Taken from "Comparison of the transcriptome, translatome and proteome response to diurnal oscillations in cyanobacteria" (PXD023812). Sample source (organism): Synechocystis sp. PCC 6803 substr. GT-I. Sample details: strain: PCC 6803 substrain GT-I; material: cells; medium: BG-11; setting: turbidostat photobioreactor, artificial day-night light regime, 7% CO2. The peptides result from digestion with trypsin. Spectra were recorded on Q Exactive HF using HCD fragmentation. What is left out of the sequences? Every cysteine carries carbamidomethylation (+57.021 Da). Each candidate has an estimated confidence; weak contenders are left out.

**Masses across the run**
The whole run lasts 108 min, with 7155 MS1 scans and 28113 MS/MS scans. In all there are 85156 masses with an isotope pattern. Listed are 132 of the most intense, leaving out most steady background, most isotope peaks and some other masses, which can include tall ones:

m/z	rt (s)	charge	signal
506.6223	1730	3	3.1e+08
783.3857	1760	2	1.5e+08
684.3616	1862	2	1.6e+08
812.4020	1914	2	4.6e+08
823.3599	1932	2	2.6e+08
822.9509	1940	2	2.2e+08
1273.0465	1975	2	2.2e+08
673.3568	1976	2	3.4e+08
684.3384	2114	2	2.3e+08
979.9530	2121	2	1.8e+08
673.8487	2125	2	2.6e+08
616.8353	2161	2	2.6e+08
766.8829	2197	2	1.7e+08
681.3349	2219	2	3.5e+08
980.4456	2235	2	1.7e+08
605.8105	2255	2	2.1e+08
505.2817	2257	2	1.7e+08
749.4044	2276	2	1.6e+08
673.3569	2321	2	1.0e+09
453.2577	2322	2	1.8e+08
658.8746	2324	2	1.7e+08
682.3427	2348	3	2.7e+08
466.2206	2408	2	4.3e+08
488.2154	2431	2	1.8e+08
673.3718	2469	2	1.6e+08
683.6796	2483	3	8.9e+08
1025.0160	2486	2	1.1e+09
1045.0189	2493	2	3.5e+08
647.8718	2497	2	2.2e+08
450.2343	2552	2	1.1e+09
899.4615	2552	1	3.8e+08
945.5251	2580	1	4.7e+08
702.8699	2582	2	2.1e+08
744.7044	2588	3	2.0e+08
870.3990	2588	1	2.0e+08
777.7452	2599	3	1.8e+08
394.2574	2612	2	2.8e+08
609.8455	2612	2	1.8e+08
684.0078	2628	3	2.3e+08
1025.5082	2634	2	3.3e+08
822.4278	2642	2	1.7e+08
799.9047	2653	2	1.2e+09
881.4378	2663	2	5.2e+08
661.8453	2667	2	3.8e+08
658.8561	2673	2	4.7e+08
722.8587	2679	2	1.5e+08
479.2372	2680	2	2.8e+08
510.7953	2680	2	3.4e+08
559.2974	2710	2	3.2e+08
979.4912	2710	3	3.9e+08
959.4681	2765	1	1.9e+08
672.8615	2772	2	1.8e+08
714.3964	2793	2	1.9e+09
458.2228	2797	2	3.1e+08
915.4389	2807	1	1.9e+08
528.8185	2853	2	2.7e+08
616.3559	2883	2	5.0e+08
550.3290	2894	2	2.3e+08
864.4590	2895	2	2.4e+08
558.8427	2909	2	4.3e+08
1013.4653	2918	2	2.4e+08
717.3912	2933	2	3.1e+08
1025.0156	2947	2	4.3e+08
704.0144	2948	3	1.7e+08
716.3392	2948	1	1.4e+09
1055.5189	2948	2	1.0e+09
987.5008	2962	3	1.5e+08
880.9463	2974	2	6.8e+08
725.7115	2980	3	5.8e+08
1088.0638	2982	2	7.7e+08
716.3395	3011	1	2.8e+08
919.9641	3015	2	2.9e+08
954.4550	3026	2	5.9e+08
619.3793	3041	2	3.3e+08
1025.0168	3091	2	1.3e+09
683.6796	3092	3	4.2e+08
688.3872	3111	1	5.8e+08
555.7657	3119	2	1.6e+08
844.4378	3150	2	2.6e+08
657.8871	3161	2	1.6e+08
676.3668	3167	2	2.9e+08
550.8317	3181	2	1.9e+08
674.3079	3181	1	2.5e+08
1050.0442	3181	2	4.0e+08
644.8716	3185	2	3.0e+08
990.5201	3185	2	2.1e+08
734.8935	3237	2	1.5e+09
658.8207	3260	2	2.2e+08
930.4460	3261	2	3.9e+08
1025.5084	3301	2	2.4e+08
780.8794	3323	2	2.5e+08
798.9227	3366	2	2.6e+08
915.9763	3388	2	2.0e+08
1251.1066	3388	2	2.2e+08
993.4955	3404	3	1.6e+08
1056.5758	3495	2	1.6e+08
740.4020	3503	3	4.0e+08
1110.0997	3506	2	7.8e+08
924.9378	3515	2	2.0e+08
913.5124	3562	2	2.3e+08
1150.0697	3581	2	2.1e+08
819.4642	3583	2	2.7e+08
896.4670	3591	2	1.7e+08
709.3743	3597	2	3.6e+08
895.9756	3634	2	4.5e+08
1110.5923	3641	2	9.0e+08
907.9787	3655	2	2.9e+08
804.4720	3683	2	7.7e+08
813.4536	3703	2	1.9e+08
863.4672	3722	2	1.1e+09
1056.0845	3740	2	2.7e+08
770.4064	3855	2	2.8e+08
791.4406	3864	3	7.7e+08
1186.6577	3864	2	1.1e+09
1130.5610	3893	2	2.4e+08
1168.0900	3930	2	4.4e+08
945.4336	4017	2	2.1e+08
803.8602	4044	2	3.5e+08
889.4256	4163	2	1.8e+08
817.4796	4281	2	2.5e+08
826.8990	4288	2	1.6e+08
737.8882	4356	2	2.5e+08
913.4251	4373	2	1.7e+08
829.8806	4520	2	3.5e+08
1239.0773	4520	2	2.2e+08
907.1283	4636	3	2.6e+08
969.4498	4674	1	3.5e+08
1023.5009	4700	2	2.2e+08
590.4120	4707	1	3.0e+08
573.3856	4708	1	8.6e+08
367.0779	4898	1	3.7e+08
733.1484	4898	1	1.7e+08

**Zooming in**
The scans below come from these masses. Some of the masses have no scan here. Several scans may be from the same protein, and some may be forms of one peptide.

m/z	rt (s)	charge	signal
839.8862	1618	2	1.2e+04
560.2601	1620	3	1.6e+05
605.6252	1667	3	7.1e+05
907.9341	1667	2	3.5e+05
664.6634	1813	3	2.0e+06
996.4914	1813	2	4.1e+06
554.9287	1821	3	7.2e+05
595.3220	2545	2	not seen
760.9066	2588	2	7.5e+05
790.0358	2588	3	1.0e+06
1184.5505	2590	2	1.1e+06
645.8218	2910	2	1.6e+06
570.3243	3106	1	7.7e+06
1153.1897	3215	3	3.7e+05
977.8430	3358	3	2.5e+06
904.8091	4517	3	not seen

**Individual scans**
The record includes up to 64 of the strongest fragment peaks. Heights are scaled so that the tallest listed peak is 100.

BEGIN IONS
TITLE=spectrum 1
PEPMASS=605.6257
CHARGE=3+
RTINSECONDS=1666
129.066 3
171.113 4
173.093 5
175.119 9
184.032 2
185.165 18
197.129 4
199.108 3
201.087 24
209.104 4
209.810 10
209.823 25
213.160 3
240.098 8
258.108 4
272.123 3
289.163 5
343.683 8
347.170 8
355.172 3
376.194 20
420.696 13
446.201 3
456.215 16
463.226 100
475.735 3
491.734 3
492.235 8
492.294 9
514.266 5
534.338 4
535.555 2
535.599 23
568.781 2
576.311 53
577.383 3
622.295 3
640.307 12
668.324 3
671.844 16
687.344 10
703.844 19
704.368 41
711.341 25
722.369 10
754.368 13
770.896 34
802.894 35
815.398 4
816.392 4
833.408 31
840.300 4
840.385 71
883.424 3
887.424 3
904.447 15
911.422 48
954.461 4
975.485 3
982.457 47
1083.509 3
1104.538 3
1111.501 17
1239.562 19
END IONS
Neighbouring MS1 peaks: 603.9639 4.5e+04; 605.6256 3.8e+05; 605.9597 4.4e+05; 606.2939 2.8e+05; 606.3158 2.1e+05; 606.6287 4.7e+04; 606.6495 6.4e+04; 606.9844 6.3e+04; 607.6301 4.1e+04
Fragment matches: 173.09: int(TA) | 175.12: y1+ | 201.09: int(AE) | 240.10: int(EQ-H2O) | 258.11: int(EQ) | 272.12: int(AEA) | 289.16: y2+ | 343.68: y6-H2O++ | 347.17: b7-H2O++ | 355.17: b3+ | 376.19: y3+ | 420.70: b8++ | 446.20: y4-NH3+ | 456.22: b9++ | 463.23: y4+ | 491.73: b10++ | 576.31: y5+ | 622.30: b6-H2O+ | 640.31: b6+ | 687.34: y6-NH3+ | 704.37: y6+ | 711.34: b7+ | 815.40: y7-H2O+ | 816.39: y7-NH3+ | 833.41: y7+ | 840.39: b8+ | 883.42: a9+ | 887.42: y8-NH3+ | 904.45: y8+ | 911.42: b9+ | 954.46: a10+ | 975.49: y9+ | 982.46: b10+ | 1083.51: a11+ | 1104.54: y10+ | 1111.50: b11+ | 1239.56: b12+
Candidate: (pyro)-QSRPSTAEAAEQISSNR
Conf.: very strong

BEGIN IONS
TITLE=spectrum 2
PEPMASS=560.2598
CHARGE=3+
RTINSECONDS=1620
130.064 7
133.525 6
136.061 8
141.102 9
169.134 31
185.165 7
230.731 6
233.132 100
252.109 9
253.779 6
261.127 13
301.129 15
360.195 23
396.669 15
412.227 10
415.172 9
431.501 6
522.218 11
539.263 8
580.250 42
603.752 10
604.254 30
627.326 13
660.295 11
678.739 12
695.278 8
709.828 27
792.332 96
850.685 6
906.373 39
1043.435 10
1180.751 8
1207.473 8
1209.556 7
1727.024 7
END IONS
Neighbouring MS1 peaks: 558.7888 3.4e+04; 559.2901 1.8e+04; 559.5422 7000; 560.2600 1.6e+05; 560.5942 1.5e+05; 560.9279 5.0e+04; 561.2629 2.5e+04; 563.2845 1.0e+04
Fragment matches: 233.13: a2+ | 252.11: int(HN) | 261.13: b2+ | 301.13: int(YH) | 360.20: b3+ | 396.67: y7++ | 415.17: int(YHN) | 522.22: y9++ | 580.25: y5+ | 603.75: y10++ | 660.30: y11++ | 695.28: y6+ | 709.83: y12++ | 792.33: y7+ | 906.37: y8+ | 1043.44: y9+
Candidate: M(ox)IVIYHNPDCGTSR
Conf.: very strong

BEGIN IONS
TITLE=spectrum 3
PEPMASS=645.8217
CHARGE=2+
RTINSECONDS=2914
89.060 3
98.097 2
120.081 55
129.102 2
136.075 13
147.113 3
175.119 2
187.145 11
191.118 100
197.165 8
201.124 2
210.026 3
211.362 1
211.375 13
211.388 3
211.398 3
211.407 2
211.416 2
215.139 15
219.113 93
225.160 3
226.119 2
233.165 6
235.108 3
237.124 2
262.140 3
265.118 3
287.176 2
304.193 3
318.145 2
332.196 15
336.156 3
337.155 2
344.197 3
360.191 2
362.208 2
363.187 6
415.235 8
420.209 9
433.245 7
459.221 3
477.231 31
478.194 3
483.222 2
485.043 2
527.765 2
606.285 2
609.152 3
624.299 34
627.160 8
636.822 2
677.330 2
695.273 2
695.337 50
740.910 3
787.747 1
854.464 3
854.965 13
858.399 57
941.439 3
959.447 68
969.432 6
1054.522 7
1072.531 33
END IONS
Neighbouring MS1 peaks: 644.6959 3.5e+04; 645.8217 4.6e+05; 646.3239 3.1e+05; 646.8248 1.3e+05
Fragment matches: 120.08: F immonium | 129.10: y1-H2O+ | 136.08: Y immonium | 147.11: y1+ | 187.15: int(LT-CO) | 191.12: a2+ | 215.14: int(LT) | 219.11: b2+ | 235.11: int(YA) | 237.12: int(TY-CO) | 262.14: y2+ | 265.12: int(TY) | 318.15: int(TYA-H2O) | 332.20: b3+ | 336.16: int(TYA) | 344.20: int(FLT-H2O) | 362.21: int(FLT) | 363.19: y3+ | 415.24: b4-H2O+ | 420.21: y4+ | 433.25: b4+ | 459.22: y5-H2O+ | 477.23: y5+ | 483.22: int(TYAF) | 527.77: y10-H2O++ | 606.29: y6-H2O+ | 624.30: y6+ | 636.82: prec-H2O++ | 677.33: y7-H2O+ | 695.34: y7+ | 858.40: y8+ | 941.44: y9-H2O+ | 959.45: y9+ | 1054.52: y10-H2O+ | 1072.53: y10+
Candidate: AFLTYAFGGTDK
Conf.: very strong

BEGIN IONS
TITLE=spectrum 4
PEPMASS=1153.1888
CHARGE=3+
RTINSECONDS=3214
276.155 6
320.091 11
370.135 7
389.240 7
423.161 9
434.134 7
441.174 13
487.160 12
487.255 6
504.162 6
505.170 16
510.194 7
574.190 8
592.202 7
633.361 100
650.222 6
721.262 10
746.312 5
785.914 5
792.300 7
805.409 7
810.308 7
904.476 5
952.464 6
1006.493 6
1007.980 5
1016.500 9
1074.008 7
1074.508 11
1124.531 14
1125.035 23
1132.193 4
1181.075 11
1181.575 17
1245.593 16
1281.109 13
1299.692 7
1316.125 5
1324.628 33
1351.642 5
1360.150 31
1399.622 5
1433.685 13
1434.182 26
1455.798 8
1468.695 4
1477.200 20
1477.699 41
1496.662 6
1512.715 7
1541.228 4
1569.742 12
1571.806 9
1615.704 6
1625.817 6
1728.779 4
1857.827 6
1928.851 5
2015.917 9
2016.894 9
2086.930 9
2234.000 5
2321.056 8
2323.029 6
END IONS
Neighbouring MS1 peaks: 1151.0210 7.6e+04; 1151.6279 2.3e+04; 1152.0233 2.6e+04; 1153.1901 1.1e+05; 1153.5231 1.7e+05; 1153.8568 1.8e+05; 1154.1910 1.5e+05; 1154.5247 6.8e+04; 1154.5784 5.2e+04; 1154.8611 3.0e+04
Fragment matches: 276.16: y2+ | 320.09: b3+ | 370.14: b5-CH4SO+ | 389.24: y3+ | 434.13: b5+ | 441.17: b6-CH4SO+ | 487.16: b6-H2O+ | 487.26: int(PFLE) | 505.17: b6+ | 574.19: b7-H2O+ | 592.20: b7+ | 633.36: y5+ | 721.26: b8-H2O+ | 746.31: b9-CH4SO+ | 785.91: y14++ | 792.30: b9-H2O+ | 805.41: y7+ | 810.31: b9+ | 904.48: y8+ | 952.46: y17++ | 1007.98: y18-NH3++ | 1016.50: y18++ | 1074.01: y19++ | 1074.51: y19++ M+1 | 1124.53: y20++ | 1125.04: y20++ M+1 | 1181.08: y21++ | 1181.58: y21++ M+1 | 1245.59: y22++ | 1281.11: y23++ | 1299.69: y12+ | 1316.13: y24-NH3++ | 1324.63: y24++ | 1351.64: y25-NH3++ | 1360.15: y25++ | 1433.69: y26++ | 1434.18: y26++ M+1 | 1455.80: y13+ | 1468.70: y27-NH3++ | 1477.20: y27++ | 1477.70: y27++ M+1 | 1512.72: y28++ | 1541.23: y29++ | 1569.74: y30++
Candidate: DGM(ox)GGASFASAELTDQSMDDRPAVQVGDPFLEK
Conf.: very strong

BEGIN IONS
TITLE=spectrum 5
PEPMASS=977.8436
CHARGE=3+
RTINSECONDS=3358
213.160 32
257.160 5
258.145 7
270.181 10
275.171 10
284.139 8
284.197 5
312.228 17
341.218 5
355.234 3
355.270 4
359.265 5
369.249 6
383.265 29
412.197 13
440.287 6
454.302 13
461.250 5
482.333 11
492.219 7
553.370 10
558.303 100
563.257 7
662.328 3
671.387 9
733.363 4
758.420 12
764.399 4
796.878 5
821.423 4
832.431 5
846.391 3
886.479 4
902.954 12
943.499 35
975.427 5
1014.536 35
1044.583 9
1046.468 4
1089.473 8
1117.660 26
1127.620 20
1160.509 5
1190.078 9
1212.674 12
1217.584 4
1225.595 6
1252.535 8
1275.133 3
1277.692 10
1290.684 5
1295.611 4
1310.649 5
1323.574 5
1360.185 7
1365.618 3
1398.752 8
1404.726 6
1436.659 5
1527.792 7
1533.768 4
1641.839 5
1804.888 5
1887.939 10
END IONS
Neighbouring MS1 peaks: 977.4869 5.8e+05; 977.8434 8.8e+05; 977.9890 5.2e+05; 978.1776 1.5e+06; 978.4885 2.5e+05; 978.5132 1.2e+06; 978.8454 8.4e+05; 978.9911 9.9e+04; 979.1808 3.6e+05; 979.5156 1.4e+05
Fragment matches: 213.16: b2+ | 257.16: y2-H2O+ | 258.15: y2-NH3+ | 270.18: int(VVA) | 275.17: y2+ | 284.14: int(PW) | 312.23: b3+ | 341.22: int(VAVA) | 355.27: a4+ | 369.25: int(VVAV) | 383.27: b4+ | 412.20: int(PWQ) | 461.25: y3+ | 482.33: b5+ | 492.22: int(PEHQ) | 553.37: b6+ | 558.30: y4+ | 671.39: y5+ | 758.42: y6+ | 764.40: b14++ | 821.42: b15++ | 886.48: y7+ | 902.95: b16++ | 943.50: y8+ | 1014.54: y9+ | 1044.58: b10+ | 1127.62: y10+ | 1190.08: y20++ | 1212.67: b12+ | 1225.60: y21++ | 1275.13: y22++ | 1290.68: y11+ | 1310.65: y23++ | 1360.19: y24++ | 1398.75: b13+ | 1404.73: y12+ | 1527.79: b14+ | 1533.77: y13+ | 1641.84: b15+ | 1804.89: b16+ | 1887.94: y16+
Candidate: IVVAVAPEHQPAWENYLAGQSLPWQK
Conf.: very strong

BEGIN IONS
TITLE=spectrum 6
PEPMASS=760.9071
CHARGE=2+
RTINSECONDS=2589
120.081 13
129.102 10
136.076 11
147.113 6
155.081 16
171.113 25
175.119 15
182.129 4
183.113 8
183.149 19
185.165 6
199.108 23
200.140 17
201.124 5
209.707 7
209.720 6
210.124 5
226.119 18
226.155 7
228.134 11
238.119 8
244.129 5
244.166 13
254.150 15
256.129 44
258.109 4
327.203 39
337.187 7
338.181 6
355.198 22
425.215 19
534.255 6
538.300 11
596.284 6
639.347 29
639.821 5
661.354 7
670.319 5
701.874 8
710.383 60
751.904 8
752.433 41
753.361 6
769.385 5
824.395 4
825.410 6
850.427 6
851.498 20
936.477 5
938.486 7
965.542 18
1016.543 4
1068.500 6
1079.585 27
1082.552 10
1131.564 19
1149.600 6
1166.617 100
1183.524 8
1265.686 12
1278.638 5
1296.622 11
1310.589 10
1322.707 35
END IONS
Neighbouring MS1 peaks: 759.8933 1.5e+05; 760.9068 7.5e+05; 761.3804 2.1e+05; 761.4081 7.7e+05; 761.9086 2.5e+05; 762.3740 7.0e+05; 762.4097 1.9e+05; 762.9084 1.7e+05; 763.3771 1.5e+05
Fragment matches: 136.08: Y immonium | 155.08: int(PG) | 171.11: a2+ | 175.12: y1+ | 183.11: int(LS-H2O) | 199.11: b2+ | 201.12: int(LS) | 226.12: int(GVS-H2O) | 228.13: a3+ | 238.12: b3-H2O+ | 244.13: int(GVS) | 254.15: int(PGV) | 256.13: b3+ | 327.20: a4+ | 337.19: b4-H2O+ | 338.18: y2+ | 355.20: b4+ | 425.22: y3+ | 538.30: y4+ | 639.35: y5+ | 670.32: b7+ | 701.87: y13-NH3++ | 710.38: y13++ | 751.90: prec-H2O++ | 752.43: y6+ | 769.39: b8+ | 851.50: y7+ | 965.54: y8+ | 1079.59: y9+ | 1149.60: y10-NH3+ | 1166.62: y10+ | 1265.69: y11+ | 1322.71: y12+
Candidate: TPGVSNNVLTLSYR
Conf.: very strong

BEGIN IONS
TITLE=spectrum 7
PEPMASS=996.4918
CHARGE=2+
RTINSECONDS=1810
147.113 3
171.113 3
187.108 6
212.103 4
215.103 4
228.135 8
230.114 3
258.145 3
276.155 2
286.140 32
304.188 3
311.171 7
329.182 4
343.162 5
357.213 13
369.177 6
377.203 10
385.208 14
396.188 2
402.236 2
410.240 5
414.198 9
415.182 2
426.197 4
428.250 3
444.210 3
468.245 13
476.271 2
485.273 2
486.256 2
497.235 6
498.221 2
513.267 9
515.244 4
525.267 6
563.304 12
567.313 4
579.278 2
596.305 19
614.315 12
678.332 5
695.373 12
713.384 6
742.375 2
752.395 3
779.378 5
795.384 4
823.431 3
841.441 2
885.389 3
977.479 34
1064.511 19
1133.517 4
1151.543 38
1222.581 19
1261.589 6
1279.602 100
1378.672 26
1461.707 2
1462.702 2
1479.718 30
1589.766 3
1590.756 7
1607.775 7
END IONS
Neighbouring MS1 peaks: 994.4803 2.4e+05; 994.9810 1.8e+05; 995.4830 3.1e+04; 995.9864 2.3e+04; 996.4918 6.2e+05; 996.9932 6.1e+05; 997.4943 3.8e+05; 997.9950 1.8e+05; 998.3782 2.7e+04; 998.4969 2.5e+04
Fragment matches: 147.11: y1+ | 171.11: b2+ | 187.11: int(SV) | 212.10: int(QT-H2O) | 215.10: int(DV) | 228.14: int(VQ) | 230.11: int(QT) | 258.15: a3+ | 276.16: y2+ | 286.14: b3+ | 311.17: int(VQT-H2O) | 329.18: int(VQT) | 343.16: int(DVQ) | 357.21: a4+ | 377.20: y3+ | 385.21: b4+ | 414.20: int(ADVQ) | 415.18: int(PTTD) | 428.25: int(VQTV) | 444.21: int(DVQT) | 476.27: y4+ | 485.27: a5+ | 513.27: b5+ | 563.30: y5+ | 596.31: b6-H2O+ | 614.32: b6+ | 678.33: y6+ | 695.37: b7-H2O+ | 713.38: b7+ | 752.40: b8-H2O+ | 779.38: y7+ | 795.38: y16-H2O++ | 823.43: b9-H2O+ | 841.44: b9+ | 977.48: y9+ | 1064.51: y10+ | 1151.54: y11+ | 1222.58: y12+ | 1261.59: y13-H2O+ | 1279.60: y13+ | 1378.67: y14+ | 1461.71: y15-H2O+ | 1462.70: y15-NH3+ | 1479.72: y15+ | 1589.77: y16-H2O+ | 1590.76: y16-NH3+ | 1607.78: y16+
Candidate: VADVQTVGASSPTTDSVTEK
Conf.: very strong

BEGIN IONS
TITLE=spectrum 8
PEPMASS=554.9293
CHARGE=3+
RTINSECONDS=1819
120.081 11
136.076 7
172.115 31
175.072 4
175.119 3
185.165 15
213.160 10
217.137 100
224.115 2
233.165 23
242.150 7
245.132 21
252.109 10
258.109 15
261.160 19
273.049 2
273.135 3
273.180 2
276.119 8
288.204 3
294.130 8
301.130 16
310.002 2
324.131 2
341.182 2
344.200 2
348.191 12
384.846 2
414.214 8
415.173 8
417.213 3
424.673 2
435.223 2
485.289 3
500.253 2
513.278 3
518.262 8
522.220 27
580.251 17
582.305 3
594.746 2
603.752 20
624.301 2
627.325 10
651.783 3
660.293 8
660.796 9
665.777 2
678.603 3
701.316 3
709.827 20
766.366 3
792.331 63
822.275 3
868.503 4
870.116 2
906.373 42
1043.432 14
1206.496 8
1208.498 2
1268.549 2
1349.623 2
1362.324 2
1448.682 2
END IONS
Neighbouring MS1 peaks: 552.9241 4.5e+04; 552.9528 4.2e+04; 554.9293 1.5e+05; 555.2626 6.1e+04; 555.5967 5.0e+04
Relative to scan 2, this peptide measures about 15.99 Da lighter. The peaks in common include scan 2's y5+, y7+, y8+, y9+, y9++, y10++, y11++ and y12++. Moved by the same mass: scan 2's b2+ to 245.13, b3+ to 344.20.
Fragment matches: 136.08: Y immonium | 175.12: y1+ | 185.17: int(IV-CO) | 213.16: int(IV) | 217.14: a2+ | 224.12: int(HN-CO) | 245.13: b2+ | 252.11: int(HN) | 273.14: int(YH-CO) | 301.13: int(YH) | 344.20: b3+ | 414.21: int(IYH) | 415.17: int(YHN) | 513.28: int(VIYH) | 522.22: y9++ | 580.25: y5+ | 594.75: y10-H2O++ | 603.75: y10++ | 651.78: y11-NH3++ | 660.29: y11++ | 660.80: y11++ M+1 | 701.32: b12++ | 709.83: y12++ | 766.37: y13++ | 792.33: y7+ | 906.37: y8+ | 1043.43: y9+ | 1206.50: y10+
Candidate: MIVIYHNPDCGTSR
Conf.: very strong

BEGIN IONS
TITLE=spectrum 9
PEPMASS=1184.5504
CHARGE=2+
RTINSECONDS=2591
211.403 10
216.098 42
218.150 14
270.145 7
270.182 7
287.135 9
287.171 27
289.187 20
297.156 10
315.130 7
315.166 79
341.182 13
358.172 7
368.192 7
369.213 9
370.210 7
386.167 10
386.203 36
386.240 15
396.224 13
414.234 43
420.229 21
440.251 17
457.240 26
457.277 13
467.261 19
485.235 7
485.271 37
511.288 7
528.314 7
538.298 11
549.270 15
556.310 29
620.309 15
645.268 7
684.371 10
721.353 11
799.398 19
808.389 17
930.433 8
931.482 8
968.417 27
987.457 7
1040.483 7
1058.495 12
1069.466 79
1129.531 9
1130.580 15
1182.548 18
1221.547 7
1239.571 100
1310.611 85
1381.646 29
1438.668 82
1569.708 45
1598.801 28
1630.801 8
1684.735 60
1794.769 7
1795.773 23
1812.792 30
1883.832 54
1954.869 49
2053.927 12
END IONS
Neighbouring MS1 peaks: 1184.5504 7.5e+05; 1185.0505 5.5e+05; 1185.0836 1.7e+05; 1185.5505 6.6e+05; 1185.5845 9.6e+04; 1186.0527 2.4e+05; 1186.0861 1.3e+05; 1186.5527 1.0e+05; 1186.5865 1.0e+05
Fragment matches: 216.10: b3+ | 218.15: y2+ | 270.18: int(AVV) | 287.17: a4+ | 289.19: y3+ | 297.16: b4-H2O+ | 315.13: int(AQD) | 315.17: b4+ | 370.21: int(VAAQ) | 386.17: int(AAQD) | 386.24: a5+ | 396.22: b5-H2O+ | 414.23: b5+ | 420.23: y4+ | 457.28: a6+ | 467.26: b6-H2O+ | 485.27: b6+ | 528.31: a7+ | 538.30: b7-H2O+ | 549.27: y5+ | 556.31: b7+ | 620.31: y6+ | 684.37: b8+ | 721.35: y7+ | 799.40: b9+ | 808.39: y8+ | 930.43: b10+ | 968.42: y9+ | 987.46: b11+ | 1040.48: b12-H2O+ | 1058.50: b12+ | 1069.47: y10+ | 1129.53: b13+ | 1182.55: y11+ | 1239.57: y12+ | 1310.61: y13+ | 1381.65: y14+ | 1438.67: y15+ | 1569.71: y16+ | 1684.74: y17+ | 1794.77: y18-H2O+ | 1795.77: y18-NH3+ | 1812.79: y18+ | 1883.83: y19+ | 1954.87: y20+ | 2053.93: y21+
Candidate: SGAVVAAQDMGAAGITCSTAEMAAK
Conf.: very strong

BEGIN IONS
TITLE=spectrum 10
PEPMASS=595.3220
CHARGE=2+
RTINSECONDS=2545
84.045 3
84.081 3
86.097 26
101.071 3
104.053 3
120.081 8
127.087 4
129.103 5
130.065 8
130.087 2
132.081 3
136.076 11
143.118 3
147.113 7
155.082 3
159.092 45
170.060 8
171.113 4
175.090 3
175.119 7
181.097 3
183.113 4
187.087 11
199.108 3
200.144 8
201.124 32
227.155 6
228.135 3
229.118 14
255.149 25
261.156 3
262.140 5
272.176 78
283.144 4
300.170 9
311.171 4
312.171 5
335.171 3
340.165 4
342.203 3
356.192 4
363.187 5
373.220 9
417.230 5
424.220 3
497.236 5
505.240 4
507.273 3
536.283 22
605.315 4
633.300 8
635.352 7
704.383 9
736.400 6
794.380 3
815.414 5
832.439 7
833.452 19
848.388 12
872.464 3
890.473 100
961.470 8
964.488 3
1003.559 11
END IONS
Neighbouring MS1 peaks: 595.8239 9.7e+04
Fragment matches: 86.10: L/I immonium | 127.09: int(GP-CO) | 136.08: Y immonium | 143.12: int(IG-CO) | 155.08: int(GP) | 159.09: W immonium | 171.11: int(IG) | 175.12: y1+ | 181.10: int(PT-H2O) | 183.11: int(TV-H2O) | 199.11: int(PT) | 201.12: int(TV) | 272.18: a2+ | 300.17: b2+ | 356.19: y3-NH3+ | 373.22: y3+ | 417.23: y7++ | 536.28: y4+ | 635.35: y5+ | 736.40: y6+ | 833.45: y7+ | 872.46: y8-H2O+ | 890.47: y8+ | 1003.56: y9+
Candidate: WIGPTVYPTR
Conf.: very strong
Probably co-isolated: DILSQGAGWDK, 2+, precursor 595.30. Ions: 147.11: y1+ | 229.12: b2+ | 262.14: y2+ | 342.20: b3+ | 505.24: y4+ | 633.30: y6+ | 848.39: y8+ | 961.47: y9+

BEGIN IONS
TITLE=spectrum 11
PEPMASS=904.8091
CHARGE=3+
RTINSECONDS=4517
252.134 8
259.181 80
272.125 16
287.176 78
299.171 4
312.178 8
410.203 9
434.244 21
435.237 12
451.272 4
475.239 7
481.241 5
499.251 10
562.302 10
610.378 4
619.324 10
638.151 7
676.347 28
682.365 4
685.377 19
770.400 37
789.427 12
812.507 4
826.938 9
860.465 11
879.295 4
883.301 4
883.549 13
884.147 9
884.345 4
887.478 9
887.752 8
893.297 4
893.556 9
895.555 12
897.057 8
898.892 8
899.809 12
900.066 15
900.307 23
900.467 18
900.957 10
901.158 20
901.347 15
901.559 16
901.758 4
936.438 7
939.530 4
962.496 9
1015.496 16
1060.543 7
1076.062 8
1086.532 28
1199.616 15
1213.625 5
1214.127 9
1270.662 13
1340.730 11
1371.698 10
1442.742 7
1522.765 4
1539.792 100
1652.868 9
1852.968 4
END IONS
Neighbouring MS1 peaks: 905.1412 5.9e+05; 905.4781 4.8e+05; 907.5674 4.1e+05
Fragment matches: 259.18: a2+ | 272.13: int(AAE) | 287.18: b2+ | 299.17: int(GGIA) | 312.18: y2+ | 434.24: b3+ | 475.24: y3+ | 499.25: y8-H2O++ | 562.30: b4+ | 619.32: b5+ | 676.35: b6+ | 685.38: y5+ | 770.40: y14++ | 789.43: b7+ | 826.94: y15++ | 860.47: b8+ | 900.47: y7+ | 962.50: y18++ | 1015.50: y8+ | 1060.54: b10+ | 1076.06: y21++ | 1086.53: y9+ | 1199.62: y10+ | 1213.63: y23++ | 1214.13: y23++ M+1 | 1371.70: y12+ | 1522.77: y14-NH3+ | 1539.79: y14+ | 1652.87: y15+ | 1852.97: y17+
Candidate: (+26)-IFFQGGIAAEIPATALADNTPIYHR
Conf.: strong

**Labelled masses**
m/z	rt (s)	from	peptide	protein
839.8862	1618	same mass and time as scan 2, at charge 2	M(ox)IVIYHNPDCGTSR	arsI1 (or a close relative)
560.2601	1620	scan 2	M(ox)IVIYHNPDCGTSR	arsI1 (or a close relative)
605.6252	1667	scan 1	(pyro)-QSRPSTAEAAEQISSNR	ccmN
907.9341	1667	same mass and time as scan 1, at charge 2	(pyro)-QSRPSTAEAAEQISSNR	ccmN
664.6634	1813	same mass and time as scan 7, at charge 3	VADVQTVGASSPTTDSVTEK	ccmN
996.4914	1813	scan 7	VADVQTVGASSPTTDSVTEK	ccmN
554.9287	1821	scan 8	MIVIYHNPDCGTSR	arsI1 (or a close relative)
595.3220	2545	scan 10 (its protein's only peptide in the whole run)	WIGPTVYPTR	OppC in a binding protein-dependent transport system (Q55416) (rests on one peptide)
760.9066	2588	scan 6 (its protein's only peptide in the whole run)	TPGVSNNVLTLSYR	Slr1928 protein (P74480) (rests on one peptide)
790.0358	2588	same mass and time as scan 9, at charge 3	SGAVVAAQDMGAAGITCSTAEMAAK	purL
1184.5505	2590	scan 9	SGAVVAAQDMGAAGITCSTAEMAAK	purL
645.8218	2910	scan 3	AFLTYAFGGTDK	glbN
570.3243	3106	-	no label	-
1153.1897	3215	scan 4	DGM(ox)GGASFASAELTDQSMDDRPAVQVGDPFLEK	purL
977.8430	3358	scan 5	IVVAVAPEHQPAWENYLAGQSLPWQK	purL
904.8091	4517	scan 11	(+26)-IFFQGGIAAEIPATALADNTPIYHR	purL

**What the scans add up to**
- Scans 1 and 7: 2 peptides of Carboxysome assembly protein CcmN (ccmN, P72757). These scans cover residues 116-135 and 174-190 of its 241 residues.
- Scans 4, 5, 9 and 11: 4 peptides of Phosphoribosylformylglycinamidine synthase subunit PurL (purL, P72644). These scans cover residues 213-245, 257-281, 351-375 and 700-725 of its 768 residues.